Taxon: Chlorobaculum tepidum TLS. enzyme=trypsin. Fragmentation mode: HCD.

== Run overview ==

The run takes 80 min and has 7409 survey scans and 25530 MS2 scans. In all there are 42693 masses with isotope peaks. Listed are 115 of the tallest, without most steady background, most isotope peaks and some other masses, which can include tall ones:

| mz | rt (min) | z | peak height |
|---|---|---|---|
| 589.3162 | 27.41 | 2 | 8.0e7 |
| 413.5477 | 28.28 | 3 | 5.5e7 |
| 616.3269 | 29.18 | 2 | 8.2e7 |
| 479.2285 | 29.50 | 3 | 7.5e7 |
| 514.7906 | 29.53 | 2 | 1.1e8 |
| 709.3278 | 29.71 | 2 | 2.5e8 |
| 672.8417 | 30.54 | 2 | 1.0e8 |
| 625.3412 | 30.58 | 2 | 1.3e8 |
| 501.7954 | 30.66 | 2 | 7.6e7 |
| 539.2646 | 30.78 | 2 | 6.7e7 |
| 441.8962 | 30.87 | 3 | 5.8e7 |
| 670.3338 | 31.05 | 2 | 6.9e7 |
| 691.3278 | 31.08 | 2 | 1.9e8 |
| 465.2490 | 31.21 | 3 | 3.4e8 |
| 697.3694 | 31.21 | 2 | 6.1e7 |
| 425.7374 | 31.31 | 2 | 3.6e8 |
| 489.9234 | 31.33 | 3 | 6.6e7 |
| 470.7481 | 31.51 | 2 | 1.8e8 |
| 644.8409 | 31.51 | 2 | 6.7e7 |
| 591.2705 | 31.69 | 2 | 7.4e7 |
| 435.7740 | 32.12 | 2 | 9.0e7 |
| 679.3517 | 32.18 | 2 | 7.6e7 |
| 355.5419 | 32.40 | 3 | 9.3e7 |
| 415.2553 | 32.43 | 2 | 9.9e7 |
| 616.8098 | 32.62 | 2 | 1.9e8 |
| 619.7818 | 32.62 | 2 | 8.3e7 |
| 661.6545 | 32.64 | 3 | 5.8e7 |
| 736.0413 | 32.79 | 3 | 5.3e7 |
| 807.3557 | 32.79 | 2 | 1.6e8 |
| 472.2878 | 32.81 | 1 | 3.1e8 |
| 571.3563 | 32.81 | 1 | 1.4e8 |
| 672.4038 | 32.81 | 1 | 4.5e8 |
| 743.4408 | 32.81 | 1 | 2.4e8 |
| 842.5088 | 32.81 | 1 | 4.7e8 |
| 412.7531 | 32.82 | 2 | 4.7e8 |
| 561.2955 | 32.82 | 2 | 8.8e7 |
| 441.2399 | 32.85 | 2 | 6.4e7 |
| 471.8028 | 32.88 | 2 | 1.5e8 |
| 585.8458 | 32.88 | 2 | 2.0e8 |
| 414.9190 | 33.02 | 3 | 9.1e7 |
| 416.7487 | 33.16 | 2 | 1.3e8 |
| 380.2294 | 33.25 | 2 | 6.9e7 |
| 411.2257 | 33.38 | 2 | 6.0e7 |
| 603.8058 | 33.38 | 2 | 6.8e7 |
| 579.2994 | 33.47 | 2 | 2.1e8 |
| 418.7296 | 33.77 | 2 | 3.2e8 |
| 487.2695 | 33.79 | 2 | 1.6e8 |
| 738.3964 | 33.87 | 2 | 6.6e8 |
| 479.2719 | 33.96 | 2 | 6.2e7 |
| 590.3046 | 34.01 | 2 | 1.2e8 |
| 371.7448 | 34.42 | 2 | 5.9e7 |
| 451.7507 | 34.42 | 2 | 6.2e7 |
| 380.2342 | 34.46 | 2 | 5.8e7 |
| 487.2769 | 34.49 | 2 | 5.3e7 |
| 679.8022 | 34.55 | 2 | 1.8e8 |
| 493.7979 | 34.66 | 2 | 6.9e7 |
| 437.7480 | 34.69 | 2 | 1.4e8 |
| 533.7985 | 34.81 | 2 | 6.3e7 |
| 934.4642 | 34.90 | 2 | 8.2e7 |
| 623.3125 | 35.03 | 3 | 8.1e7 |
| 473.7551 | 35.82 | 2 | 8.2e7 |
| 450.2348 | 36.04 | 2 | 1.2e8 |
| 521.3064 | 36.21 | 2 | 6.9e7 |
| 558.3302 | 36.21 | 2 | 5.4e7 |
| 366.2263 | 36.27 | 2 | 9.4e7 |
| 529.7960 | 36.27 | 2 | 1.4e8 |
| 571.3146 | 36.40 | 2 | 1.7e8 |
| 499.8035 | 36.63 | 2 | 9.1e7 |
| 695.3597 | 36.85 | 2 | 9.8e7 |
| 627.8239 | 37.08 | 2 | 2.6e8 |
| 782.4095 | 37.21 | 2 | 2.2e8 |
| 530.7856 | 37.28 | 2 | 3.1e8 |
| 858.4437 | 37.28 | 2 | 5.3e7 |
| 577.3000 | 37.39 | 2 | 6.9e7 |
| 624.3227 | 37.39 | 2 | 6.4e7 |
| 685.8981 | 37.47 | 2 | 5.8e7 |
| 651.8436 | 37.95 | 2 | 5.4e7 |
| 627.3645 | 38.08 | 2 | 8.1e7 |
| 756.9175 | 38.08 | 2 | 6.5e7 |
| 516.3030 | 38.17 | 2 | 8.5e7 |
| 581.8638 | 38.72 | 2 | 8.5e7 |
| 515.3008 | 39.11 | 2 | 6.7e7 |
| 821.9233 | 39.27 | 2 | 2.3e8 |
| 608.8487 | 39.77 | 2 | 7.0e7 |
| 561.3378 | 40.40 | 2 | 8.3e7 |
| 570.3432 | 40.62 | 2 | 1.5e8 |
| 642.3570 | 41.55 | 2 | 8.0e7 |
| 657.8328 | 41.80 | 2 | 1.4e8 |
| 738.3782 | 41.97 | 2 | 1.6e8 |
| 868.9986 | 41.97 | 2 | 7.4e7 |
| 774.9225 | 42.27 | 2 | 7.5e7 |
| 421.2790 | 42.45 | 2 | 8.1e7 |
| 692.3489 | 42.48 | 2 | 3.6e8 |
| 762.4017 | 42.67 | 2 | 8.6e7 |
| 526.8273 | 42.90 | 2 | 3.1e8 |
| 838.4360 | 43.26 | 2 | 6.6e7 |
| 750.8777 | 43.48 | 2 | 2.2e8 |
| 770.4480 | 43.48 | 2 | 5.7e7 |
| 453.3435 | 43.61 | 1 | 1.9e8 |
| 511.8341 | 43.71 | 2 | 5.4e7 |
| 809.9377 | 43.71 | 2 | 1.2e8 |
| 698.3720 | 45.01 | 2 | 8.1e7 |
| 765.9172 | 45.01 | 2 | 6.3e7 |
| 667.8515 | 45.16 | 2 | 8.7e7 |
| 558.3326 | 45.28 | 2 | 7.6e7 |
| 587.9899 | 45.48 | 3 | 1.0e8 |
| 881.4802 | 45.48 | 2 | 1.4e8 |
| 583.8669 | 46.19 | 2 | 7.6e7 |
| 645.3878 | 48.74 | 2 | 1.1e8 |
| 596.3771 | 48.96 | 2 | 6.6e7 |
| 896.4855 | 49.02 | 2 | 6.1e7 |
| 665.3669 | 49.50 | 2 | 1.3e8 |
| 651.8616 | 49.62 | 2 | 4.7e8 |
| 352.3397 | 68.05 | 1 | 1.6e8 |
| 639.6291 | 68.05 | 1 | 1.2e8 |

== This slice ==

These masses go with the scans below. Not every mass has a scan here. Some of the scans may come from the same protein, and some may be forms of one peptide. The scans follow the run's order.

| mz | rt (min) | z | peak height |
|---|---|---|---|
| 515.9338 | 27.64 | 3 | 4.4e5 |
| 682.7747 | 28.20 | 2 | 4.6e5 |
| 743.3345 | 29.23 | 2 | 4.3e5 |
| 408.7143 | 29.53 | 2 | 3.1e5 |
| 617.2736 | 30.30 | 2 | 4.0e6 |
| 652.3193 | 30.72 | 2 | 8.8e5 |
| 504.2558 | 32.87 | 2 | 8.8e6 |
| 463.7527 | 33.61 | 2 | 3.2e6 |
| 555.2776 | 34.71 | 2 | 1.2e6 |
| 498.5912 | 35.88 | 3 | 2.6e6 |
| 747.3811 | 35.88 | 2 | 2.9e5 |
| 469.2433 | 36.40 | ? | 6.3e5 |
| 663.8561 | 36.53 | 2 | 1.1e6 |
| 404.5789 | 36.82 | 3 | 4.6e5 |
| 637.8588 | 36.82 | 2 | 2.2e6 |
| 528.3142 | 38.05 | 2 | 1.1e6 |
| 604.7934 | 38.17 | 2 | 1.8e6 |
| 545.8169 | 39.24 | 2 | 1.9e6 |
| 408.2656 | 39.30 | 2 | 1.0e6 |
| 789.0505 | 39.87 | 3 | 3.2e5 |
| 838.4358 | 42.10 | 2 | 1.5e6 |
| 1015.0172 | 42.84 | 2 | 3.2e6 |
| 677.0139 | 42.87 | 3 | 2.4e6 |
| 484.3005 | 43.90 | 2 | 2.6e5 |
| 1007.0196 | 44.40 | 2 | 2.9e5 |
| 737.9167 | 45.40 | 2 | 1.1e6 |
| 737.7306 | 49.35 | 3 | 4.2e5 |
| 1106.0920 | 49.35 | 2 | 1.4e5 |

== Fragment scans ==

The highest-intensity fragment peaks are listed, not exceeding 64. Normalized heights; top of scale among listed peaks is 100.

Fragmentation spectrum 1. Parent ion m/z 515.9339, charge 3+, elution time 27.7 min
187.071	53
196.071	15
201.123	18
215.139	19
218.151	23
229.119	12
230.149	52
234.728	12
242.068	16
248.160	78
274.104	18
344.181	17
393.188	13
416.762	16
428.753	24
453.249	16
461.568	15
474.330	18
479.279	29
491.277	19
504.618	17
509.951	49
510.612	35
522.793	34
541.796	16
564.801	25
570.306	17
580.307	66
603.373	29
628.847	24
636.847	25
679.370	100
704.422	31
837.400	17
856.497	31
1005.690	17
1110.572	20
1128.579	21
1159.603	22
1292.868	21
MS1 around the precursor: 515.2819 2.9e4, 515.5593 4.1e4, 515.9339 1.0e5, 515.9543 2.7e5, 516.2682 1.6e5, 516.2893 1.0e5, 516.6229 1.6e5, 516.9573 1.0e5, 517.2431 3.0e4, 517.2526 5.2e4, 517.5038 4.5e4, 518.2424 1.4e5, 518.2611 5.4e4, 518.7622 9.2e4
Peptide candidates:
1) DASLDSTGQGRPLTK (high, 99%)
Labelled peaks:
187.071	53	b2
196.071	15	?
201.123	18	?
215.139	19	?
218.151	23	?
229.119	12	?
230.149	52	y2-H2O
234.728	12	?
242.068	16	?
248.160	78	y2
274.104	18	b3
344.181	17	?
393.188	13	?
416.762	16	?
428.753	24	y8^2+
453.249	16	?
461.568	15	?
474.330	18	?
479.279	29	y9^2+
491.277	19	?
504.618	17	?
509.951	49	?
510.612	35	?
522.793	34	y10^2+
541.796	16	?
564.801	25	?
570.306	17	?
580.307	66	y11^2+
603.373	29	?
628.847	24	?
636.847	25	y12^2+
679.370	100	?
704.422	31	?
837.400	17	?
856.497	31	y8
1005.690	17	?
1110.572	20	?
1128.579	21	?
1159.603	22	y11
1292.868	21	?

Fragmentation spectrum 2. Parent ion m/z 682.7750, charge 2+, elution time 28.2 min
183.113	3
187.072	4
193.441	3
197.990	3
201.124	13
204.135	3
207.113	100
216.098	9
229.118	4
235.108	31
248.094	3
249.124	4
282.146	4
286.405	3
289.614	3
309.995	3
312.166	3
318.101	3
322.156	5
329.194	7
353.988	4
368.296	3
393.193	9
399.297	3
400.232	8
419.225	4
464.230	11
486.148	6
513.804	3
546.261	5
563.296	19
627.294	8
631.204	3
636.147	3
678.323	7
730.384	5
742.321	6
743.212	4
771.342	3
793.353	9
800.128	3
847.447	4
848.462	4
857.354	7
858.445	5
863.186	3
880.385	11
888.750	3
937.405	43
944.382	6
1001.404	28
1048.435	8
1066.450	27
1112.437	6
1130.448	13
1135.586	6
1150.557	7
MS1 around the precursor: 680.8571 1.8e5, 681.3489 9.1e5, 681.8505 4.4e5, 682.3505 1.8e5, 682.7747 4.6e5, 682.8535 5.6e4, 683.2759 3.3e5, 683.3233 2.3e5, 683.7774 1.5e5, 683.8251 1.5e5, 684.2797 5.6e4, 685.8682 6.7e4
Peptide candidates:
1) SFEGSDDYAAM(+15.99)R (high, 99%)
Labelled peaks:
183.113	3	?
187.072	4	int(EG)
193.441	3	?
197.990	3	?
201.124	13	?
204.135	3	?
207.113	100	a2
216.098	9	?
229.118	4	?
235.108	31	b2
248.094	3	?
249.124	4	?
282.146	4	?
286.405	3	?
289.614	3	?
309.995	3	?
312.166	3	?
318.101	3	?
322.156	5	y2
329.194	7	y3-CH4SO
353.988	4	?
368.296	3	?
393.193	9	y3
399.297	3	?
400.232	8	y4-CH4SO
419.225	4	?
464.230	11	y4
486.148	6	?
513.804	3	?
546.261	5	?
563.296	19	y5-CH4SO
627.294	8	y5
631.204	3	?
636.147	3	?
678.323	7	y6-CH4SO
730.384	5	?
742.321	6	y6
743.212	4	?
771.342	3	?
793.353	9	y7-CH4SO
800.128	3	?
847.447	4	?
848.462	4	?
857.354	7	y7
858.445	5	?
863.186	3	?
880.385	11	y8-CH4SO
888.750	3	?
937.405	43	y9-CH4SO
944.382	6	y8
1001.404	28	y9
1048.435	8	?
1066.450	27	y10-CH4SO
1112.437	6	y10-H2O
1130.448	13	y10
1135.586	6	?
1150.557	7	?

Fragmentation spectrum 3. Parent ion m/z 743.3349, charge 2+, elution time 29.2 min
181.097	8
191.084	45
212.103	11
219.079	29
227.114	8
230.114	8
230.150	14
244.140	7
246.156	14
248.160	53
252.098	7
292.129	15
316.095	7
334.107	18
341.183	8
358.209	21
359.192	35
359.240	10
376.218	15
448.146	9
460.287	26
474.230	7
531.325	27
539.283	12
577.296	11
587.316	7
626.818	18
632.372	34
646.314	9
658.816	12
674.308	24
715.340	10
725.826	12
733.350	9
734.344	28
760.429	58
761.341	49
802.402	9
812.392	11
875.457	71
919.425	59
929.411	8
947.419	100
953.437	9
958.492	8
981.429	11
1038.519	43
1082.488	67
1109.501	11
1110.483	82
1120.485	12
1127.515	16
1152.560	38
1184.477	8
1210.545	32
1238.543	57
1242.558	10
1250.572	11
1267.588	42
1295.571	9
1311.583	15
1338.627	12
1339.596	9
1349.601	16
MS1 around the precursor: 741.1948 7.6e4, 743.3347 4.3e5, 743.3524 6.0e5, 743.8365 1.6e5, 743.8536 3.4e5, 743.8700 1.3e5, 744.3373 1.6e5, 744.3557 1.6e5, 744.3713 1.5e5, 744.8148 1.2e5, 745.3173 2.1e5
Peptide candidates:
1) M(+15.99)ADNYDQTATLAR (high, 99%)
Labelled peaks:
181.097	8	?
191.084	45	a2
212.103	11	?
219.079	29	b2
227.114	8	?
230.114	8	?
230.150	14	?
244.140	7	?
246.156	14	y2
248.160	53	?
252.098	7	?
292.129	15	?
316.095	7	b3-H2O
334.107	18	b3
341.183	8	?
358.209	21	?
359.192	35	?
359.240	10	y3
376.218	15	?
448.146	9	b4
460.287	26	y4
474.230	7	?
531.325	27	y5
539.283	12	?
577.296	11	?
587.316	7	?
626.818	18	?
632.372	34	y6
646.314	9	?
658.816	12	?
674.308	24	?
715.340	10	?
725.826	12	?
733.350	9	?
734.344	28	?
760.429	58	y7
761.341	49	?
802.402	9	?
812.392	11	?
875.457	71	y8
919.425	59	?
929.411	8	?
947.419	100	?
953.437	9	?
958.492	8	?
981.429	11	?
1038.519	43	y9
1082.488	67	?
1109.501	11	?
1110.483	82	?
1120.485	12	?
1127.515	16	?
1152.560	38	y10
1184.477	8	?
1210.545	32	?
1238.543	57	?
1242.558	10	?
1250.572	11	y11-NH3
1267.588	42	y11
1295.571	9	?
1311.583	15	?
1338.627	12	y12
1339.596	9	?
1349.601	16	?

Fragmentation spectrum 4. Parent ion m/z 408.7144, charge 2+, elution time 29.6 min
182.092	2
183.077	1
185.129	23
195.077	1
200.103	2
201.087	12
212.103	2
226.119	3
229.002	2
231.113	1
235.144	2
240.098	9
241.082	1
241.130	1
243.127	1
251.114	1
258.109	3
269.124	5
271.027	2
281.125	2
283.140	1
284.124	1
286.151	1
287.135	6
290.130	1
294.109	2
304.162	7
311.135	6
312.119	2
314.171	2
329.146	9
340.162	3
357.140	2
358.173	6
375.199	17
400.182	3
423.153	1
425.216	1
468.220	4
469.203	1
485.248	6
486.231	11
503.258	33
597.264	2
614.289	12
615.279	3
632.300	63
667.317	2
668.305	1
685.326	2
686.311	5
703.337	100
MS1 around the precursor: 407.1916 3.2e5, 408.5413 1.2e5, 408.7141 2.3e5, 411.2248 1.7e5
Peptide candidates:
1) ALEGAAER (very low, 30%)
Labelled peaks:
182.092	2	?
183.077	1	int(AE-H2O)
185.129	23	b2
195.077	1	?
200.103	2	int(GAA)
201.087	12	int(AE)
212.103	2	?
226.119	3	?
229.002	2	?
231.113	1	?
235.144	2	?
240.098	9	int(EGA-H2O)
241.082	1	?
241.130	1	?
243.127	1	y5-H2O^2+
251.114	1	?
258.109	3	int(EGA)
269.124	5	?
271.027	2	?
281.125	2	?
283.140	1	?
284.124	1	?
286.151	1	y2-H2O
287.135	6	y2-NH3
290.130	1	?
294.109	2	?
304.162	7	y2
311.135	6	?
312.119	2	?
314.171	2	b3
329.146	9	int(EGAA)
340.162	3	?
357.140	2	?
358.173	6	y3-NH3
375.199	17	y3
400.182	3	?
423.153	1	?
425.216	1	?
468.220	4	?
469.203	1	?
485.248	6	y5-H2O
486.231	11	y5-NH3
503.258	33	y5
597.264	2	?
614.289	12	y6-H2O
615.279	3	y6-NH3
632.300	63	y6
667.317	2	?
668.305	1	?
685.326	2	?
686.311	5	?
703.337	100	?

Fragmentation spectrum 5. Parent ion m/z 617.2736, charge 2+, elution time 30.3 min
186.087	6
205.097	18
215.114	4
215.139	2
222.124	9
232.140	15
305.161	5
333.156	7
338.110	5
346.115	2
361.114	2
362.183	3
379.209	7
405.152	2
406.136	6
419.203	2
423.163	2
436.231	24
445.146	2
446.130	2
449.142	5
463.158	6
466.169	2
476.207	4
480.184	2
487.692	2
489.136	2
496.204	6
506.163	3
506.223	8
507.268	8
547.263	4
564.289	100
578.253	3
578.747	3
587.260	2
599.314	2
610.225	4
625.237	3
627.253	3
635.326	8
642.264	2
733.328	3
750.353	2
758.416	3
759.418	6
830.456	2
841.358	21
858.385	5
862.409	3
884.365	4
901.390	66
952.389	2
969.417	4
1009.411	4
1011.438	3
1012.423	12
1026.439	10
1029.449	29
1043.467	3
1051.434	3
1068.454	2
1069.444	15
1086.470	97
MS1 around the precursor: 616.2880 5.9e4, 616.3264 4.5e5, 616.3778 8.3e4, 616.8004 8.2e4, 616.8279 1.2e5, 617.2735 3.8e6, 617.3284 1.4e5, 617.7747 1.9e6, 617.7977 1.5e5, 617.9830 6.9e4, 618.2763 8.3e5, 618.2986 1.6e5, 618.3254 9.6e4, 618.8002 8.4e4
Peptide candidates: not identified

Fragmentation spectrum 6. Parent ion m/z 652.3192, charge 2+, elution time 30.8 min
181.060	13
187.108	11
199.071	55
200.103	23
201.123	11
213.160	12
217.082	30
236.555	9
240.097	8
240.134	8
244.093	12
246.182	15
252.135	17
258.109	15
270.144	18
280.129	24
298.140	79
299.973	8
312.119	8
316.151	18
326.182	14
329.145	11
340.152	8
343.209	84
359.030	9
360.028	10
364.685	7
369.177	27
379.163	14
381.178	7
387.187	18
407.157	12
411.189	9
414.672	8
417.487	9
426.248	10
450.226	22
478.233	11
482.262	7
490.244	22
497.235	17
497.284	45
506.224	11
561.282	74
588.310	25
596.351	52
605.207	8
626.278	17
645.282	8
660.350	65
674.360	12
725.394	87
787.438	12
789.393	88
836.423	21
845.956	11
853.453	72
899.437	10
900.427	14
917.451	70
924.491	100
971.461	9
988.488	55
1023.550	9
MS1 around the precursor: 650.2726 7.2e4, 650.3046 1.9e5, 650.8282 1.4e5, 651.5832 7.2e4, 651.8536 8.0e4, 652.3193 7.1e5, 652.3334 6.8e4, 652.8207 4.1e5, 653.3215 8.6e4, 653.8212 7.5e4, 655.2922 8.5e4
Peptide candidates: unassigned

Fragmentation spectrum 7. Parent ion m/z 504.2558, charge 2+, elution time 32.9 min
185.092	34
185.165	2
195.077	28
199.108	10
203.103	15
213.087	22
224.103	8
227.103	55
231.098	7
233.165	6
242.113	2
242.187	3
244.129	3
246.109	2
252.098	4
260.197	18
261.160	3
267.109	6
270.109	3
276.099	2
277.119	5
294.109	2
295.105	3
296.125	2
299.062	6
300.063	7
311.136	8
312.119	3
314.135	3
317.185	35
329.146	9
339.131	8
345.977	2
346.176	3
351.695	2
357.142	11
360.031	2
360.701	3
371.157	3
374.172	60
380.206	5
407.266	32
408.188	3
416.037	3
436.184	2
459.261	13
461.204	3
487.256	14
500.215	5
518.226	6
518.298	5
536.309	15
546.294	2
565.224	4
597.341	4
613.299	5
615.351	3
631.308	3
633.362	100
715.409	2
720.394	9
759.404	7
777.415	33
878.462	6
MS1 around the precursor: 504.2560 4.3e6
Peptide candidates:
1) ETGSPEFLK (high, 99%)
Labelled peaks:
185.092	34	int(SP)
185.165	2	?
195.077	28	?
199.108	10	int(PE-CO)
203.103	15	a2
213.087	22	b2-H2O
224.103	8	int(GSP-H2O)
227.103	55	int(PE)
231.098	7	b2
233.165	6	int(FL-CO)
242.113	2	int(GSP)
242.187	3	y2-H2O
244.129	3	?
246.109	2	int(TGS)
252.098	4	?
260.197	18	y2
261.160	3	int(FL)
267.109	6	?
270.109	3	b3-H2O
276.099	2	?
277.119	5	int(EF)
294.109	2	?
295.105	3	?
296.125	2	int(SPE-H2O)
299.062	6	?
300.063	7	?
311.136	8	?
312.119	3	?
314.135	3	int(SPE)
317.185	35	y5^2+
329.146	9	?
339.131	8	?
345.977	2	?
346.176	3	?
351.695	2	y6-H2O^2+
357.142	11	b4-H2O
360.031	2	?
360.701	3	y6^2+
371.157	3	int(GSPE)
374.172	60	int(PEF)
380.206	5	y7-H2O^2+
407.266	32	y3
408.188	3	?
416.037	3	?
436.184	2	?
459.261	13	?
461.204	3	int(SPEF)
487.256	14	int(PEFL)
500.215	5	?
518.226	6	?
518.298	5	y4-H2O
536.309	15	y4
546.294	2	?
565.224	4	?
597.341	4	?
613.299	5	?
615.351	3	y5-H2O
631.308	3	?
633.362	100	y5
715.409	2	?
720.394	9	y6
759.404	7	y7-H2O
777.415	33	y7
878.462	6	y8

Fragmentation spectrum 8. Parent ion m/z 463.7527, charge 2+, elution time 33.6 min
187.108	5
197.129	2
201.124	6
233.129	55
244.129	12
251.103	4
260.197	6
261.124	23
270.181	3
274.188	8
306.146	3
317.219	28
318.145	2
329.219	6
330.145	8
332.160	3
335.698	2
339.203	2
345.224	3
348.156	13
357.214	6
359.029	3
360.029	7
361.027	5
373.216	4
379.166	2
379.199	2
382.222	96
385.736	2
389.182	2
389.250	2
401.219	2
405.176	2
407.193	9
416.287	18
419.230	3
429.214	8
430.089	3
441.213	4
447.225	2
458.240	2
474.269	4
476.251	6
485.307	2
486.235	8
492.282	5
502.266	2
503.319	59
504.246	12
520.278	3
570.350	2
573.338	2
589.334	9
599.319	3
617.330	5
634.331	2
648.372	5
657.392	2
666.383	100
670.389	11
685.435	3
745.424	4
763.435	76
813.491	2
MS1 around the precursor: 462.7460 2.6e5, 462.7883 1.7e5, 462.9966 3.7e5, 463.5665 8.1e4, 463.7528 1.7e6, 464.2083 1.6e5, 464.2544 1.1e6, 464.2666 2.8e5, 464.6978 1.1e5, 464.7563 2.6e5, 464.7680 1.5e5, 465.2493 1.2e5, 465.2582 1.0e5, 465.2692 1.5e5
Peptide candidates:
1) YPYSVGIK (high, 99%)
Labelled peaks:
187.108	5	int(SV)
197.129	2	?
201.124	6	?
233.129	55	a2
244.129	12	int(SVG)
251.103	4	int(YS)
260.197	6	y2
261.124	23	b2
270.181	3	int(VGI)
274.188	8	?
306.146	3	?
317.219	28	y3
318.145	2	?
329.219	6	?
330.145	8	int(PYS-H2O)
332.160	3	?
335.698	2	?
339.203	2	?
345.224	3	?
348.156	13	int(PYS)
357.214	6	int(SVGI)
359.029	3	?
360.029	7	?
361.027	5	?
373.216	4	y7-H2O^2+
379.166	2	?
379.199	2	?
382.222	96	y7^2+
385.736	2	?
389.182	2	?
389.250	2	?
401.219	2	?
405.176	2	?
407.193	9	int(YSVG)
416.287	18	y4
419.230	3	?
429.214	8	?
430.089	3	?
441.213	4	?
447.225	2	int(PYSV)
458.240	2	?
474.269	4	?
476.251	6	?
485.307	2	y5-H2O
486.235	8	?
492.282	5	?
502.266	2	?
503.319	59	y5
504.246	12	int(PYSVG)
520.278	3	?
570.350	2	?
573.338	2	?
589.334	9	?
599.319	3	?
617.330	5	int(PYSVGI)
634.331	2	?
648.372	5	y6-H2O
657.392	2	?
666.383	100	y6
670.389	11	?
685.435	3	?
745.424	4	y7-H2O
763.435	76	y7
813.491	2	?
Apparently also in the isolation window: TGVPVEIGR (2+, m/z 464.27): 345.224: y3 | 474.269: y4 | 573.338: y5 | 670.389: y6

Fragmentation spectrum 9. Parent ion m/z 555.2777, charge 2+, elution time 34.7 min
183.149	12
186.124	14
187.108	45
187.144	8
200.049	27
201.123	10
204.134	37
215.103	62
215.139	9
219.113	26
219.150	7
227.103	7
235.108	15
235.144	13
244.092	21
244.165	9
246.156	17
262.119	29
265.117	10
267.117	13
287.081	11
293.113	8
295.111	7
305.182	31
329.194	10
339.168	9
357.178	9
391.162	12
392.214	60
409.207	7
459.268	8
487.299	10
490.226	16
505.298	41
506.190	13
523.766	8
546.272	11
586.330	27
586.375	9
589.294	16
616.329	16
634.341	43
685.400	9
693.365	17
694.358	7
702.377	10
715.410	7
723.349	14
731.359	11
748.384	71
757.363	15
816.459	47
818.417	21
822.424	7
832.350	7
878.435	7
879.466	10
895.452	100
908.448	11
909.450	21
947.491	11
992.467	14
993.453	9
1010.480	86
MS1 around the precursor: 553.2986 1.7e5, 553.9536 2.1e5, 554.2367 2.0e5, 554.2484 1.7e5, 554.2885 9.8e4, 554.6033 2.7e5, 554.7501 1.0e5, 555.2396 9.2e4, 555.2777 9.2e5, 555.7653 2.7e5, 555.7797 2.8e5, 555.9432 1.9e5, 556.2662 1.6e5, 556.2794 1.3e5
Peptide candidates:
1) VDFNELSTGK (high, 99%)
Labelled peaks:
183.149	12	?
186.124	14	y2-H2O
187.108	45	a2
187.144	8	?
200.049	27	?
201.123	10	int(LS)
204.134	37	y2
215.103	62	b2
215.139	9	?
219.113	26	?
219.150	7	?
227.103	7	?
235.108	15	?
235.144	13	?
244.092	21	int(NE)
244.165	9	?
246.156	17	?
262.119	29	int(FN)
265.117	10	?
267.117	13	?
287.081	11	?
293.113	8	?
295.111	7	?
305.182	31	y3
329.194	10	?
339.168	9	int(NEL-H2O)
357.178	9	int(NEL)
391.162	12	int(FNE)
392.214	60	y4
409.207	7	?
459.268	8	?
487.299	10	?
490.226	16	?
505.298	41	y5
506.190	13	int(DFNE)
523.766	8	?
546.272	11	precursor-H2O^2+
586.330	27	?
586.375	9	?
589.294	16	?
616.329	16	y6-H2O
634.341	43	y6
685.400	9	?
693.365	17	?
694.358	7	?
702.377	10	?
715.410	7	?
723.349	14	?
731.359	11	y7-NH3
748.384	71	y7
757.363	15	?
816.459	47	?
818.417	21	?
822.424	7	?
832.350	7	?
878.435	7	?
879.466	10	?
895.452	100	y8
908.448	11	?
909.450	21	?
947.491	11	?
992.467	14	y9-H2O
993.453	9	y9-NH3
1010.480	86	y9

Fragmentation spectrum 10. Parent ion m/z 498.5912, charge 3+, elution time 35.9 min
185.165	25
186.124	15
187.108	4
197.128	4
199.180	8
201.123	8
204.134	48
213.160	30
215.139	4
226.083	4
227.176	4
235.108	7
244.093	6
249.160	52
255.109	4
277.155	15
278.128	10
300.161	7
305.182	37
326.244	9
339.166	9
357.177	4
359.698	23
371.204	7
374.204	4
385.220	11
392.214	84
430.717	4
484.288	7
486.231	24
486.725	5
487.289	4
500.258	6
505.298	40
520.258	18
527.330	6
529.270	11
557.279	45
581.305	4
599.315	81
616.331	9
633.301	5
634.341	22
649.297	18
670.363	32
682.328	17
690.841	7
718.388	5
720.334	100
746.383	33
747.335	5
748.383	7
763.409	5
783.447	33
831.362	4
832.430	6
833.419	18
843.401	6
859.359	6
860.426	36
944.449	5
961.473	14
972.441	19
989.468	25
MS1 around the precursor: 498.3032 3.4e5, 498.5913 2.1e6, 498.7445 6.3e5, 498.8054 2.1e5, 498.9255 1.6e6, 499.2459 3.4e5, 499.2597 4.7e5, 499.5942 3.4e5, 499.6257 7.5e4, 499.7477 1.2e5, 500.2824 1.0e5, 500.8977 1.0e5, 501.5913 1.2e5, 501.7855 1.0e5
Against scan 9, this peptide measures about 384.21 Da heavier. Recurring here: scan 9's y2, y3, y4, y5, y6 and y7. Moved by the same mass: scan 9's b2 to 599.315 (b5 here).
Peptide candidates:
1) LDRVDFNELSTGK (high, 99%)
Labelled peaks:
185.165	25	?
186.124	15	y2-H2O
187.108	4	y2-NH3
197.128	4	?
199.180	8	?
201.123	8	a2
204.134	48	y2
213.160	30	?
215.139	4	?
226.083	4	int(NE-H2O)
227.176	4	?
235.108	7	?
244.093	6	int(NE)
249.160	52	?
255.109	4	?
277.155	15	?
278.128	10	?
300.161	7	b5^2+
305.182	37	y3
326.244	9	?
339.166	9	int(NEL-H2O)
357.177	4	int(NEL)
359.698	23	?
371.204	7	int(DRV)
374.204	4	y4-H2O
385.220	11	b3
392.214	84	y4
430.717	4	b7^2+
484.288	7	b4
486.231	24	b8-H2O^2+
486.725	5	b8-NH3^2+
487.289	4	y5-H2O
500.258	6	?
505.298	40	y5
520.258	18	?
527.330	6	?
529.270	11	?
557.279	45	?
581.305	4	b5-H2O
599.315	81	b5
616.331	9	y6-H2O
633.301	5	?
634.341	22	y6
649.297	18	?
670.363	32	?
682.328	17	y12-NH3^2+
690.841	7	y12^2+
718.388	5	a6
720.334	100	?
746.383	33	b6
747.335	5	?
748.383	7	y7
763.409	5	?
783.447	33	?
831.362	4	?
832.430	6	a7
833.419	18	?
843.401	6	b7-NH3
859.359	6	?
860.426	36	b7
944.449	5	?
961.473	14	a8
972.441	19	b8-NH3
989.468	25	b8
Apparently also in the isolation window: VIILGGGPNR (2+, m/z 498.30): 213.160: b2 | 326.244: b3 | 500.258: y5 | 557.279: y6 | 670.363: y7 | 783.447: y8

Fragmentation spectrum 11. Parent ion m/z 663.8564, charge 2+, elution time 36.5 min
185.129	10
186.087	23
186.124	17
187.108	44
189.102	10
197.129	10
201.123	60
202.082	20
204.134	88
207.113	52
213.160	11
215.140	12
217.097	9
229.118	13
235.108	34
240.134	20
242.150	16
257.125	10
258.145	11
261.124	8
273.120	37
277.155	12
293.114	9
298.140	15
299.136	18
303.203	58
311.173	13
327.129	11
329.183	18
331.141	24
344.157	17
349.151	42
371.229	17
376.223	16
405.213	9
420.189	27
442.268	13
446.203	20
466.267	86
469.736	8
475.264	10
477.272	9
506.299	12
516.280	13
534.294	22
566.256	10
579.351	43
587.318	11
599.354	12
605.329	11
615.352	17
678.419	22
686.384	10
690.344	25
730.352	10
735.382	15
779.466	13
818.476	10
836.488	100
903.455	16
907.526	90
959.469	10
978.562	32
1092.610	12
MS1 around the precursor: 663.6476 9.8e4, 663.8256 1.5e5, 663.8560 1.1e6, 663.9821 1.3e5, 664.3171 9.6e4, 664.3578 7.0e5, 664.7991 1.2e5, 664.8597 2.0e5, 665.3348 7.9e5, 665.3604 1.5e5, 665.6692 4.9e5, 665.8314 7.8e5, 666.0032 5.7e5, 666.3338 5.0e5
Peptide candidates:
1) FSNAAGTVIYVGK (high, 99%)
Labelled peaks:
185.129	10	?
186.087	23	int(NA)
186.124	17	y2-H2O
187.108	44	y2-NH3
189.102	10	?
197.129	10	?
201.123	60	int(TV)
202.082	20	int(SN)
204.134	88	y2
207.113	52	a2
213.160	11	int(VI)
215.140	12	?
217.097	9	b2-H2O
229.118	13	?
235.108	34	b2
240.134	20	int(GTV-H2O)
242.150	16	?
257.125	10	int(NAA)
258.145	11	int(GTV)
261.124	8	?
273.120	37	int(SNA)
277.155	12	int(IY)
293.114	9	?
298.140	15	?
299.136	18	?
303.203	58	y3
311.173	13	?
327.129	11	?
329.183	18	int(AGTV)
331.141	24	b3-H2O
344.157	17	int(SNAA)
349.151	42	b3
371.229	17	int(GTVI)
376.223	16	int(VIY)
405.213	9	?
420.189	27	b4
442.268	13	?
446.203	20	?
466.267	86	y4
469.736	8	?
475.264	10	?
477.272	9	int(TVIY)
506.299	12	?
516.280	13	?
534.294	22	?
566.256	10	?
579.351	43	y5
587.318	11	?
599.354	12	?
605.329	11	?
615.352	17	?
678.419	22	y6
686.384	10	?
690.344	25	?
730.352	10	b8-H2O
735.382	15	?
779.466	13	y7
818.476	10	y8-H2O
836.488	100	y8
903.455	16	?
907.526	90	y9
959.469	10	?
978.562	32	y10
1092.610	12	y11

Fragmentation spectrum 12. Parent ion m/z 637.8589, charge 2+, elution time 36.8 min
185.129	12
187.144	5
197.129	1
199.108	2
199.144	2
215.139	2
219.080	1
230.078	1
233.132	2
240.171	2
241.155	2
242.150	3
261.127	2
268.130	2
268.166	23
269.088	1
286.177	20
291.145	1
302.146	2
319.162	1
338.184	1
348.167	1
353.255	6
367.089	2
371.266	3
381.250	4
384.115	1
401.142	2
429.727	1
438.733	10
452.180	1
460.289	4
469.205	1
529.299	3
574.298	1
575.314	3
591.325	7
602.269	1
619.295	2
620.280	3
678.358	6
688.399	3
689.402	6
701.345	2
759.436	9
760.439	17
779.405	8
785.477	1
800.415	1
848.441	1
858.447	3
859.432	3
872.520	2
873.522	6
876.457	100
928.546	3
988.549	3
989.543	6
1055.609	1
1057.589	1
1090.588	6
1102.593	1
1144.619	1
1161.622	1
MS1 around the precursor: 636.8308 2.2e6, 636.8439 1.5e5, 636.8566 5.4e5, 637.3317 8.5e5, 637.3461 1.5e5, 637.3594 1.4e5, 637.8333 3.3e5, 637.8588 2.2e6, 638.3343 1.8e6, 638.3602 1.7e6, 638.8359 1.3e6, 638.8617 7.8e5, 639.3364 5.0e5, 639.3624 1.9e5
Peptide candidates:
1) LATLPTSPGVYR (high, 99%)
Labelled peaks:
185.129	12	b2
187.144	5	int(TL-CO)
197.129	1	int(TL-H2O)
199.108	2	int(PT)
199.144	2	?
215.139	2	int(TL)
219.080	1	?
230.078	1	?
233.132	2	?
240.171	2	?
241.155	2	?
242.150	3	?
261.127	2	?
268.130	2	?
268.166	23	b3-H2O
269.088	1	?
286.177	20	b3
291.145	1	?
302.146	2	?
319.162	1	?
338.184	1	y2
348.167	1	?
353.255	6	?
367.089	2	?
371.266	3	?
381.250	4	b4-H2O
384.115	1	?
401.142	2	?
429.727	1	y8-H2O^2+
438.733	10	y8^2+
452.180	1	?
460.289	4	?
469.205	1	?
529.299	3	?
574.298	1	y5-NH3
575.314	3	?
591.325	7	y5
602.269	1	?
619.295	2	?
620.280	3	?
678.358	6	y6
688.399	3	?
689.402	6	?
701.345	2	?
759.436	9	?
760.439	17	?
779.405	8	y7
785.477	1	?
800.415	1	?
848.441	1	?
858.447	3	y8-H2O
859.432	3	y8-NH3
872.520	2	?
873.522	6	?
876.457	100	y8
928.546	3	?
988.549	3	?
989.543	6	y9
1055.609	1	?
1057.589	1	?
1090.588	6	y10
1102.593	1	?
1144.619	1	?
1161.622	1	y11
Apparently also in the isolation window: GNNDIALDATLR (2+, m/z 636.83): 401.142: b4 | 460.289: y4 | 575.314: y5 | 688.399: y6 | 759.436: y7 | 872.520: y8

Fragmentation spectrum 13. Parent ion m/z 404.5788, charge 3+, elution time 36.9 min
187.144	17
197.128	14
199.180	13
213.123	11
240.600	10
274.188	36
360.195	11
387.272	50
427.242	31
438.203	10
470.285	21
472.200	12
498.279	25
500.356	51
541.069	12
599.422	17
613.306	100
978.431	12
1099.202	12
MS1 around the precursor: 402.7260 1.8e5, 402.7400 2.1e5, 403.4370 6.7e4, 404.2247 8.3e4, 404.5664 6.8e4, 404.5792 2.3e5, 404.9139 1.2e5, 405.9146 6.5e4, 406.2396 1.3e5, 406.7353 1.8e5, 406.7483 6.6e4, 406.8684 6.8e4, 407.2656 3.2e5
Peptide candidates:
1) RVGNADVLLVR (high, 99%)
Labelled peaks:
187.144	17	?
197.128	14	?
199.180	13	?
213.123	11	?
240.600	10	?
274.188	36	y2
360.195	11	?
387.272	50	y3
427.242	31	b4
438.203	10	?
470.285	21	a5
472.200	12	?
498.279	25	b5
500.356	51	y4
541.069	12	?
599.422	17	y5
613.306	100	b6
978.431	12	?
1099.202	12	?

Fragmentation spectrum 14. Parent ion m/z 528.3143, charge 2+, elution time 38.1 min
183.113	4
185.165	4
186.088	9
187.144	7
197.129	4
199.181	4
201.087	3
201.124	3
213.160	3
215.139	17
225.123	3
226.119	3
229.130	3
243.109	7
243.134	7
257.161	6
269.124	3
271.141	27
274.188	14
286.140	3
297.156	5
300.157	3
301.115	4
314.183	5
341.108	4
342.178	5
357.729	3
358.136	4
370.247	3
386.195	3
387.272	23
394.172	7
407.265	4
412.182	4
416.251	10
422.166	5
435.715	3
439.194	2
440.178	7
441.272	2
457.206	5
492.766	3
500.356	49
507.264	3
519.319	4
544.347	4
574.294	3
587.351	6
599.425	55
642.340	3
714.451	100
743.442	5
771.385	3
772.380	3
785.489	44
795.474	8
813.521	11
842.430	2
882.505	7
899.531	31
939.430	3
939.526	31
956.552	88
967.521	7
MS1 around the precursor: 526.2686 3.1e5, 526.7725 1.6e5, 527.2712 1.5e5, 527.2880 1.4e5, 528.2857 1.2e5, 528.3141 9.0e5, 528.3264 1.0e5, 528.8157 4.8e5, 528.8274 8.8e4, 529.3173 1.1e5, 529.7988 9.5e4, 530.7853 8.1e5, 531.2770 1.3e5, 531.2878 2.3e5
Against scan 13, this peptide measures about 156.10 Da lighter. Shared peaks include that scan's y2, y3, y4 and y5. Moved by the same mass: scan 13's b4 to 271.141 (b3 here), b5 to 342.178 (b4 here), b6 to 457.206 (b5 here).
Peptide candidates:
1) VGNADVLLVR (high, 99%)
Labelled peaks:
183.113	4	?
185.165	4	int(VL-CO)
186.088	9	int(NA)
187.144	7	?
197.129	4	?
199.181	4	?
201.087	3	?
201.124	3	?
213.160	3	int(VL)
215.139	17	?
225.123	3	?
226.119	3	?
229.130	3	?
243.109	7	int(GNA)
243.134	7	?
257.161	6	y2-NH3
269.124	3	?
271.141	27	b3
274.188	14	y2
286.140	3	int(ADV)
297.156	5	?
300.157	3	?
301.115	4	int(NAD)
314.183	5	a4
341.108	4	?
342.178	5	b4
357.729	3	y6^2+
358.136	4	int(GNAD)
370.247	3	y3-NH3
386.195	3	?
387.272	23	y3
394.172	7	?
407.265	4	?
412.182	4	?
416.251	10	?
422.166	5	?
435.715	3	?
439.194	2	b5-H2O
440.178	7	b5-NH3
441.272	2	int(DVLL)
457.206	5	b5
492.766	3	?
500.356	49	y4
507.264	3	?
519.319	4	?
544.347	4	?
574.294	3	?
587.351	6	?
599.425	55	y5
642.340	3	?
714.451	100	y6
743.442	5	?
771.385	3	?
772.380	3	?
785.489	44	y7
795.474	8	?
813.521	11	?
842.430	2	?
882.505	7	y8-NH3
899.531	31	y8
939.430	3	?
939.526	31	y9-NH3
956.552	88	y9
967.521	7	?

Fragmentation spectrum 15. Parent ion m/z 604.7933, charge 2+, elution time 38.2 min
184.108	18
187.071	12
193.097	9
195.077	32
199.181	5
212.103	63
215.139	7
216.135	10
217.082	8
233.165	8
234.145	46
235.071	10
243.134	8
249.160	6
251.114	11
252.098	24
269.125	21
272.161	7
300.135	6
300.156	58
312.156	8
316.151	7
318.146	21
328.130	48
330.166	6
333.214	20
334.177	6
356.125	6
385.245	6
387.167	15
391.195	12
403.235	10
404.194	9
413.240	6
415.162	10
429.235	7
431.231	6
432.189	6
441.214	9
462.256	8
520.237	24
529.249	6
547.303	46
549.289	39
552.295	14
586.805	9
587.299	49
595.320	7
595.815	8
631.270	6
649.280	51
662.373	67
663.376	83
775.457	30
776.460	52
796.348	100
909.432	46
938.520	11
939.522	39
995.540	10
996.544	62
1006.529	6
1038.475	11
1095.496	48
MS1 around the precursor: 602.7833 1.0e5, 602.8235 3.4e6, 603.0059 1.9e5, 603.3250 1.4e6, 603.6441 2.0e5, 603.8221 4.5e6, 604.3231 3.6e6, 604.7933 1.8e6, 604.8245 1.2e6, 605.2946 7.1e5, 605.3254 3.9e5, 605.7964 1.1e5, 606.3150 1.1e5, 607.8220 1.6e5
Peptide candidates:
1) LGELFEETDR (high, 99%)
Labelled peaks:
184.108	18	?
187.071	12	?
193.097	9	?
195.077	32	?
199.181	5	?
212.103	63	?
215.139	7	?
216.135	10	?
217.082	8	?
233.165	8	?
234.145	46	?
235.071	10	?
243.134	8	?
249.160	6	?
251.114	11	?
252.098	24	?
269.125	21	?
272.161	7	a3
300.135	6	?
300.156	58	b3
312.156	8	?
316.151	7	?
318.146	21	?
328.130	48	?
330.166	6	?
333.214	20	?
334.177	6	?
356.125	6	?
385.245	6	a4
387.167	15	?
391.195	12	y3
403.235	10	?
404.194	9	?
413.240	6	b4
415.162	10	?
429.235	7	?
431.231	6	?
432.189	6	?
441.214	9	?
462.256	8	?
520.237	24	y4
529.249	6	?
547.303	46	?
549.289	39	?
552.295	14	?
586.805	9	?
587.299	49	?
595.320	7	?
595.815	8	?
631.270	6	y5-H2O
649.280	51	y5
662.373	67	?
663.376	83	?
775.457	30	?
776.460	52	?
796.348	100	y6
909.432	46	y7
938.520	11	?
939.522	39	?
995.540	10	?
996.544	62	?
1006.529	6	?
1038.475	11	y8
1095.496	48	y9
Apparently also in the isolation window: NPGYILSEVSK (2+, m/z 603.82): 212.103: b2 | 234.145: y2 | 269.125: b3 | 333.214: y3 | 432.189: b4 | 462.256: y4 | 549.289: y5 | 662.373: y6 | 775.457: y7 | 938.520: y8 | 995.540: y9

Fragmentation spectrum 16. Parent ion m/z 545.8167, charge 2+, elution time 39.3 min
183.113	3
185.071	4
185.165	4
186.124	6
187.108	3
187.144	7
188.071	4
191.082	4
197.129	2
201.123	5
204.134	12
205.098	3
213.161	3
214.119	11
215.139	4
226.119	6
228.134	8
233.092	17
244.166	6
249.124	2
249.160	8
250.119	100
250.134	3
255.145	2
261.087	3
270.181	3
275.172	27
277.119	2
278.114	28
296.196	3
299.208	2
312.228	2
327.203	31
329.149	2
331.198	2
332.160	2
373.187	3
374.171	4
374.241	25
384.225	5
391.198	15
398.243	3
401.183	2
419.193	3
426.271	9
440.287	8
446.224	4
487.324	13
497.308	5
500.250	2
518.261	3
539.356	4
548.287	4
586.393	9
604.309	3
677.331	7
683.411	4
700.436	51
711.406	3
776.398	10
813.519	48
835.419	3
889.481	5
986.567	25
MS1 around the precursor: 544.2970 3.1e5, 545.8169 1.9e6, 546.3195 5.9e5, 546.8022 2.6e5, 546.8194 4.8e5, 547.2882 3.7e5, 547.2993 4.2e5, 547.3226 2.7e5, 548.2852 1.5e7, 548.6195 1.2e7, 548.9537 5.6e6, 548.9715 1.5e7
Peptide candidates:
1) NYINVIVAGK (high, 99%)
Labelled peaks:
183.113	3	?
185.071	4	?
185.165	4	int(VI-CO)
186.124	6	y2-H2O
187.108	3	y2-NH3
187.144	7	?
188.071	4	?
191.082	4	?
197.129	2	?
201.123	5	?
204.134	12	y2
205.098	3	?
213.161	3	int(VI)
214.119	11	int(NV)
215.139	4	?
226.119	6	?
228.134	8	int(IN)
233.092	17	?
244.166	6	y5^2+
249.124	2	?
249.160	8	?
250.119	100	a2
250.134	3	?
255.145	2	?
261.087	3	b2-NH3
270.181	3	?
275.172	27	y3
277.119	2	?
278.114	28	b2
296.196	3	?
299.208	2	?
312.228	2	int(VIV)
327.203	31	int(INV)
329.149	2	?
331.198	2	?
332.160	2	?
373.187	3	b3-H2O
374.171	4	b3-NH3
374.241	25	y4
384.225	5	?
391.198	15	b3
398.243	3	?
401.183	2	?
419.193	3	?
426.271	9	int(NVIV)
440.287	8	int(INVI)
446.224	4	?
487.324	13	y5
497.308	5	?
500.250	2	?
518.261	3	?
539.356	4	?
548.287	4	?
586.393	9	y6
604.309	3	b5
677.331	7	?
683.411	4	y7-NH3
700.436	51	y7
711.406	3	?
776.398	10	?
813.519	48	y8
835.419	3	?
889.481	5	?
986.567	25	?

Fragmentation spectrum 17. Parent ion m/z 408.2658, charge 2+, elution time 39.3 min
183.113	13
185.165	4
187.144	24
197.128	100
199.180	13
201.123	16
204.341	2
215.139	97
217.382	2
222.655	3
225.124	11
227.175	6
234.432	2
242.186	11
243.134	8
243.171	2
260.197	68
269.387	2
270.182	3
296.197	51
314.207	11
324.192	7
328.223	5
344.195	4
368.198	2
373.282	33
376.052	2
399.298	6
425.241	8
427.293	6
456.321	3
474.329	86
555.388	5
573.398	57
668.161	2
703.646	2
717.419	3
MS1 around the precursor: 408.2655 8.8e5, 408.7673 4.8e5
Peptide candidates:
1) EIVTLLK (high, 99%)
Labelled peaks:
183.113	13	int(VT-H2O)
185.165	4	?
187.144	24	?
197.128	100	?
199.180	13	int(LL-CO)
201.123	16	int(VT)
204.341	2	?
215.139	97	a2
217.382	2	?
222.655	3	?
225.124	11	b2-H2O
227.175	6	int(LL)
234.432	2	?
242.186	11	y2-H2O
243.134	8	b2
243.171	2	y2-NH3
260.197	68	y2
269.387	2	?
270.182	3	?
296.197	51	?
314.207	11	a3
324.192	7	b3-H2O
328.223	5	int(TLL)
344.195	4	?
368.198	2	?
373.282	33	y3
376.052	2	?
399.298	6	?
425.241	8	b4-H2O
427.293	6	int(IVTL)
456.321	3	y4-H2O
474.329	86	y4
555.388	5	y5-H2O
573.398	57	y5
668.161	2	?
703.646	2	?
717.419	3	?

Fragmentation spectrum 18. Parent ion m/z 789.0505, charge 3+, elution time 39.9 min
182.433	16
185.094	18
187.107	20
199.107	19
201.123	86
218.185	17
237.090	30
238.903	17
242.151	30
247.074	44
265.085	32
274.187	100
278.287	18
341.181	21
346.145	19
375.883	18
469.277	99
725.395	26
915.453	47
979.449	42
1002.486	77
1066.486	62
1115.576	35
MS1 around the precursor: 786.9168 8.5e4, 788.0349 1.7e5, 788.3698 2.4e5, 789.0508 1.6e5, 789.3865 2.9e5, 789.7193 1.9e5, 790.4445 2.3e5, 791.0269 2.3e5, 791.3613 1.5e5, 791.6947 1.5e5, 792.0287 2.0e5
Peptide candidates:
1) SIVSPELM(+15.99)NAQISGGTM(+15.99)IDDVR (low, 60%)
Labelled peaks:
182.433	16	?
185.094	18	?
187.107	20	?
199.107	19	?
201.123	86	b2
218.185	17	?
237.090	30	?
238.903	17	?
242.151	30	?
247.074	44	?
265.085	32	?
274.187	100	y2
278.287	18	?
341.181	21	?
346.145	19	?
375.883	18	?
469.277	99	?
725.395	26	?
915.453	47	y9-CH4SO
979.449	42	y9
1002.486	77	y10-CH4SO
1066.486	62	y10
1115.576	35	y11-CH4SO

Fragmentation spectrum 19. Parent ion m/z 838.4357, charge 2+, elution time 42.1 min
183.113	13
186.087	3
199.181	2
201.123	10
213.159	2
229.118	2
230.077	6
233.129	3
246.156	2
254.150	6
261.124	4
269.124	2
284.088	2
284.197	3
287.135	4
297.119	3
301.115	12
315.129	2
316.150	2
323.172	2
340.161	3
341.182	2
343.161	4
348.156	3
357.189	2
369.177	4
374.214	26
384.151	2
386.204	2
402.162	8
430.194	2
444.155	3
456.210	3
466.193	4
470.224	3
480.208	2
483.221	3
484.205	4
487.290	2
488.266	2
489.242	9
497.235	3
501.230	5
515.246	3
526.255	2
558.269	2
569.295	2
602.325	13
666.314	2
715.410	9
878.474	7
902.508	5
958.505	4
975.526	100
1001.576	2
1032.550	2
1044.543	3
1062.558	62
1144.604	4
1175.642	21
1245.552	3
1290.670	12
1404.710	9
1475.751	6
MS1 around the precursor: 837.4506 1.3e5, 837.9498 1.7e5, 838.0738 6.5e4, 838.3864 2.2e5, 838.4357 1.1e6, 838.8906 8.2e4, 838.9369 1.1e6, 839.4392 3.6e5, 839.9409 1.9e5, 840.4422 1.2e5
Peptide candidates:
1) VTANDLSPYLLDQAR (high, 99%)
Labelled peaks:
183.113	13	b2-H2O
186.087	3	int(AN)
199.181	2	?
201.123	10	b2
213.159	2	?
229.118	2	int(DL)
230.077	6	int(ND)
233.129	3	int(PY-CO)
246.156	2	y2
254.150	6	b3-H2O
261.124	4	int(PY)
269.124	2	int(TAN-H2O)
284.088	2	?
284.197	3	?
287.135	4	int(TAN)
297.119	3	?
301.115	12	int(AND)
315.129	2	int(DQA)
316.150	2	int(DLS)
323.172	2	?
340.161	3	?
341.182	2	?
343.161	4	int(NDL)
348.156	3	int(SPY)
357.189	2	y3-NH3
369.177	4	b4-NH3
374.214	26	y3
384.151	2	?
386.204	2	b4
402.162	8	int(TAND)
430.194	2	int(NDLS)
444.155	3	?
456.210	3	?
466.193	4	?
470.224	3	?
480.208	2	?
483.221	3	b5-H2O
484.205	4	b5-NH3
487.290	2	int(PYLL)
488.266	2	y8^2+
489.242	9	y4
497.235	3	?
501.230	5	b5
515.246	3	?
526.255	2	?
558.269	2	?
569.295	2	?
602.325	13	y5
666.314	2	?
715.410	9	y6
878.474	7	y7
902.508	5	?
958.505	4	y8-NH3
975.526	100	y8
1001.576	2	?
1032.550	2	?
1044.543	3	y9-H2O
1062.558	62	y9
1144.604	4	?
1175.642	21	y10
1245.552	3	?
1290.670	12	y11
1404.710	9	y12
1475.751	6	y13

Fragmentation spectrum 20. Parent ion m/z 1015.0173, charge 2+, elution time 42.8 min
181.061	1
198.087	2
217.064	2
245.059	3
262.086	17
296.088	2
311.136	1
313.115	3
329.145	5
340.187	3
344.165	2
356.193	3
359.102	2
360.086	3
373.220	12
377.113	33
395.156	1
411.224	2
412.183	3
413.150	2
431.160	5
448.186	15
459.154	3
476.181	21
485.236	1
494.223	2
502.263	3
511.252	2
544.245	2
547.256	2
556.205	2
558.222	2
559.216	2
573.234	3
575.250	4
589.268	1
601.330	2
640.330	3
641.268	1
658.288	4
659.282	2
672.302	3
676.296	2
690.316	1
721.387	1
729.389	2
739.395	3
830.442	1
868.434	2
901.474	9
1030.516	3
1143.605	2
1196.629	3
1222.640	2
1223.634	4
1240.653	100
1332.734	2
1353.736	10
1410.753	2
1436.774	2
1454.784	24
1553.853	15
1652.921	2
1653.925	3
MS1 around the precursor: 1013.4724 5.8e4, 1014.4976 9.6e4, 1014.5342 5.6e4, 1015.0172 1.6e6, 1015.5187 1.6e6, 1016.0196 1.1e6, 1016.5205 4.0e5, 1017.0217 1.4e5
Peptide candidates:
1) M(+15.99)NDVVTIPLEATQVEPTR (high, 98%)
Labelled peaks:
181.061	1	?
198.087	2	b2-CH4SO
217.064	2	?
245.059	3	b2-NH3
262.086	17	b2
296.088	2	?
311.136	1	?
313.115	3	b3-CH4SO
329.145	5	int(NDV)
340.187	3	int(PLE)
344.165	2	?
356.193	3	y3-NH3
359.102	2	b3-H2O
360.086	3	b3-NH3
373.220	12	y3
377.113	33	b3
395.156	1	?
411.224	2	int(PLEA)
412.183	3	b4-CH4SO
413.150	2	?
431.160	5	?
448.186	15	a4
459.154	3	b4-NH3
476.181	21	b4
485.236	1	y4-NH3
494.223	2	?
502.263	3	y4
511.252	2	b5-CH4SO
544.245	2	?
547.256	2	a5
556.205	2	?
558.222	2	b5-NH3
559.216	2	?
573.234	3	?
575.250	4	b5
589.268	1	?
601.330	2	y5
640.330	3	int(PLEATQ)
641.268	1	?
658.288	4	b6-H2O
659.282	2	?
672.302	3	?
676.296	2	b6
690.316	1	?
721.387	1	?
729.389	2	y6
739.395	3	?
830.442	1	y7
868.434	2	?
901.474	9	y8
1030.516	3	y9
1143.605	2	y10
1196.629	3	?
1222.640	2	y11-H2O
1223.634	4	y11-NH3
1240.653	100	y11
1332.734	2	?
1353.736	10	y12
1410.753	2	?
1436.774	2	y13-H2O
1454.784	24	y13
1553.853	15	y14
1652.921	2	y15
1653.925	3	y15 M+1

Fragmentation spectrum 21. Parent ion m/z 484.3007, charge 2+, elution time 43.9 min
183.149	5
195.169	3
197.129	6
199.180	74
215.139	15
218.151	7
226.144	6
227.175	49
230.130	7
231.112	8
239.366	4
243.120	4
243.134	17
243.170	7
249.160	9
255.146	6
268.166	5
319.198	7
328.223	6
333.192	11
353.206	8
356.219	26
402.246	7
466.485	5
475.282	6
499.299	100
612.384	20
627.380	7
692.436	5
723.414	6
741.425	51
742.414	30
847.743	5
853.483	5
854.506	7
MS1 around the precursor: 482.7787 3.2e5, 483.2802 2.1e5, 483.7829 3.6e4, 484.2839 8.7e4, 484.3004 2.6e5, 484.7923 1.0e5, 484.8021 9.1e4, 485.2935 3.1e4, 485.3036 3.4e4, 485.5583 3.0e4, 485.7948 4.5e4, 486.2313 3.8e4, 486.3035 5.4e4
Peptide candidates:
1) LLEIPGIGR (high, 99%)
Labelled peaks:
183.149	5	?
195.169	3	?
197.129	6	?
199.180	74	a2
215.139	15	int(LE-CO)
218.151	7	?
226.144	6	?
227.175	49	b2
230.130	7	?
231.112	8	?
239.366	4	?
243.120	4	?
243.134	17	int(LE)
243.170	7	?
249.160	9	?
255.146	6	?
268.166	5	int(IPG)
319.198	7	?
328.223	6	a3
333.192	11	?
353.206	8	?
356.219	26	b3
402.246	7	y4
466.485	5	?
475.282	6	?
499.299	100	y5
612.384	20	y6
627.380	7	?
692.436	5	?
723.414	6	y7-H2O
741.425	51	y7
742.414	30	?
847.743	5	?
853.483	5	?
854.506	7	y8

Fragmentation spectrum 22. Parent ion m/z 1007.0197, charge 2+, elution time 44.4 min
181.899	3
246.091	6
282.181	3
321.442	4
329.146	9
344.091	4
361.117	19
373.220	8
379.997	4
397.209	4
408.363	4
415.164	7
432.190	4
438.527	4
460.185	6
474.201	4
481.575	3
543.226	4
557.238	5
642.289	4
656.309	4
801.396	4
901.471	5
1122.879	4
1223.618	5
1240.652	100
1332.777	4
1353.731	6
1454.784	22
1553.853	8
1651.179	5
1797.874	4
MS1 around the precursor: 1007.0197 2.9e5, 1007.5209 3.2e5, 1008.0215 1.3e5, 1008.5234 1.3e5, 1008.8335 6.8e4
Against scan 20, this peptide measures about 16.00 Da lighter. Shared peaks include that scan's y3, y8, y11, y12, y13 and y14. Moved by the same mass: that scan's b2 to 246.091, b3 to 361.117, b4 to 460.185.
Peptide candidates:
1) MNDVVTIPLEATQVEPTR (fairly high, 90%)
Labelled peaks:
181.899	3	?
246.091	6	b2
282.181	3	?
321.442	4	?
329.146	9	int(NDV)
344.091	4	b3-NH3
361.117	19	b3
373.220	8	y3
379.997	4	?
397.209	4	?
408.363	4	?
415.164	7	?
432.190	4	a4
438.527	4	?
460.185	6	b4
474.201	4	?
481.575	3	?
543.226	4	?
557.238	5	?
642.289	4	b6-H2O
656.309	4	?
801.396	4	?
901.471	5	y8
1122.879	4	?
1223.618	5	y11-NH3
1240.652	100	y11
1332.777	4	?
1353.731	6	y12
1454.784	22	y13
1553.853	8	y14
1651.179	5	?
1797.874	4	?

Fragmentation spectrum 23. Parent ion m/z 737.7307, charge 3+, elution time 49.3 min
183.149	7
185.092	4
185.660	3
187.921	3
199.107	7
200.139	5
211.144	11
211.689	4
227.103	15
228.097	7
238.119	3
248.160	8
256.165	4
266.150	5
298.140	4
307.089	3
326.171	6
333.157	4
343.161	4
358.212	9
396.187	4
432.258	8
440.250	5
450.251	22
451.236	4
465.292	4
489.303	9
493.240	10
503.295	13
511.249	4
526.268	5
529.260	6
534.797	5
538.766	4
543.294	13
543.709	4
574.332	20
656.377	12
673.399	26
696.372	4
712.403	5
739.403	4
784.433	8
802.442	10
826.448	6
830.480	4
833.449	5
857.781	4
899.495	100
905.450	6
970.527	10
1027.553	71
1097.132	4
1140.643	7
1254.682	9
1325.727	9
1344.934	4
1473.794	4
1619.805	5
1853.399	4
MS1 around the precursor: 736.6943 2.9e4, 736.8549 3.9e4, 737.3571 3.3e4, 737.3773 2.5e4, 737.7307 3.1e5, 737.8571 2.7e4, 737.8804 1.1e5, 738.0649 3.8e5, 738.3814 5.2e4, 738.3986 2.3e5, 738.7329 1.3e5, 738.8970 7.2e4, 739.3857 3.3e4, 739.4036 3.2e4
Peptide candidates:
1) SSAPSVPIFANIGAPEVAAGLSR (high, 99%)
Labelled peaks:
183.149	7	int(PI-CO)
185.092	4	int(PS)
185.660	3	?
187.921	3	?
199.107	7	int(PE-CO)
200.139	5	?
211.144	11	int(PI)
211.689	4	?
227.103	15	int(PE)
228.097	7	b3-H2O
238.119	3	?
248.160	8	?
256.165	4	?
266.150	5	?
298.140	4	int(APE)
307.089	3	?
326.171	6	int(PEV)
333.157	4	int(FAN)
343.161	4	b4
358.212	9	y3-NH3
396.187	4	?
432.258	8	y4
440.250	5	?
450.251	22	y9^2+
451.236	4	?
465.292	4	?
489.303	9	?
493.240	10	?
503.295	13	y5
511.249	4	b6-H2O
526.268	5	?
529.260	6	b6
534.797	5	?
538.766	4	?
543.294	13	int(PIFAN)
543.709	4	?
574.332	20	y6
656.377	12	y7-NH3
673.399	26	y7
696.372	4	?
712.403	5	?
739.403	4	b8
784.433	8	y8-H2O
802.442	10	y8
826.448	6	?
830.480	4	?
833.449	5	y17-NH3^2+
857.781	4	?
899.495	100	y9
905.450	6	?
970.527	10	y10
1027.553	71	y11
1097.132	4	?
1140.643	7	y12
1254.682	9	y13
1325.727	9	y14
1344.934	4	?
1473.794	4	?
1619.805	5	?
1853.399	4	?

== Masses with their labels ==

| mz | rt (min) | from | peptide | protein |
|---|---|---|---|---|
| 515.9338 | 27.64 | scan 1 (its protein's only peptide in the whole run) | DASLDSTGQGRPLTK | Calcineurin-like phosphoesterase domain-containing protein (Q8KEG4) (rests on one peptide) |
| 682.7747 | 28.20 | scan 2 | SFEGSDDYAAM(+15.99)R | uvrC |
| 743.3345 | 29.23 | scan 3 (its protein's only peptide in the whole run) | M(+15.99)ADNYDQTATLAR | cas1-1 (rests on one peptide) |
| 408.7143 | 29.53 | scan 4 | ALEGAAER (only a guess) | - |
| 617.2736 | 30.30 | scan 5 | unassigned | - |
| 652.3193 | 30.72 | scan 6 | unassigned | - |
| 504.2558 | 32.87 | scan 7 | ETGSPEFLK | dacA |
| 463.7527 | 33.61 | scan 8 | YPYSVGIK | dacA |
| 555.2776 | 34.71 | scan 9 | VDFNELSTGK | dacA |
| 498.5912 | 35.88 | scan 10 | LDRVDFNELSTGK | dacA |
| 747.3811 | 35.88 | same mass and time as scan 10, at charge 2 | LDRVDFNELSTGK | dacA |
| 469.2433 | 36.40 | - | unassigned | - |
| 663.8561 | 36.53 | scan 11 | FSNAAGTVIYVGK | uvrC |
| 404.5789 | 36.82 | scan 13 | RVGNADVLLVR | bchY |
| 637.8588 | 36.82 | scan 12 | LATLPTSPGVYR | uvrC |
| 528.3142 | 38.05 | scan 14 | VGNADVLLVR | bchY |
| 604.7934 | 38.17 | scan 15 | LGELFEETDR | CT1524 |
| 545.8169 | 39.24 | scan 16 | NYINVIVAGK | CT1524 |
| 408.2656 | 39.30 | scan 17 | EIVTLLK | uvrC |
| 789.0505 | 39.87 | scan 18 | SIVSPELM(+15.99)NAQISGGTM(+15.99)IDDVR (uncertain) | bchY, if the peptide is right |
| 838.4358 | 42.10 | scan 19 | VTANDLSPYLLDQAR | Methyltransferase, putative (Q8KDK7) |
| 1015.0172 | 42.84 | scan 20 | M(+15.99)NDVVTIPLEATQVEPTR | dacA |
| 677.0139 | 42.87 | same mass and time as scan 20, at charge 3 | M(+15.99)NDVVTIPLEATQVEPTR | dacA |
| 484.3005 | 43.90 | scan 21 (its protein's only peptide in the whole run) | LLEIPGIGR | recD2 (rests on one peptide) |
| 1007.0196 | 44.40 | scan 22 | MNDVVTIPLEATQVEPTR | dacA |
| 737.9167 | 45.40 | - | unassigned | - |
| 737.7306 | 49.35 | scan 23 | SSAPSVPIFANIGAPEVAAGLSR | fni |
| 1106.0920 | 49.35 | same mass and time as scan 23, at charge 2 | SSAPSVPIFANIGAPEVAAGLSR | fni |

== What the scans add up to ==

- Scans 2, 11, 12 and 17: 4 peptides of UvrABC system protein C (uvrC, Q8KBI0). These scans cover residues 20-44, 208-214 and 456-467 of its 626 residues.
- Scans 7, 8, 9, 10, 20 and 22: 5 peptides of D-alanyl-D-alanine carboxypeptidase (dacA, Q8KCZ2). These scans cover residues 52-60, 88-105, 204-216 and 230-237 of its 474 residues.
- Scans 13 and 14: 2 peptides of Chlorophyllide reductase, BchY subunit (bchY, Q8KBG1). These scans cover residues 105-115 of its 407 residues. Scan 18 may belong here too.
- Scans 15 and 16: 2 peptides of Probable phosphoketolase (CT1524, Q8KCA0). These scans cover residues 430-439 and 578-587 of its 791 residues.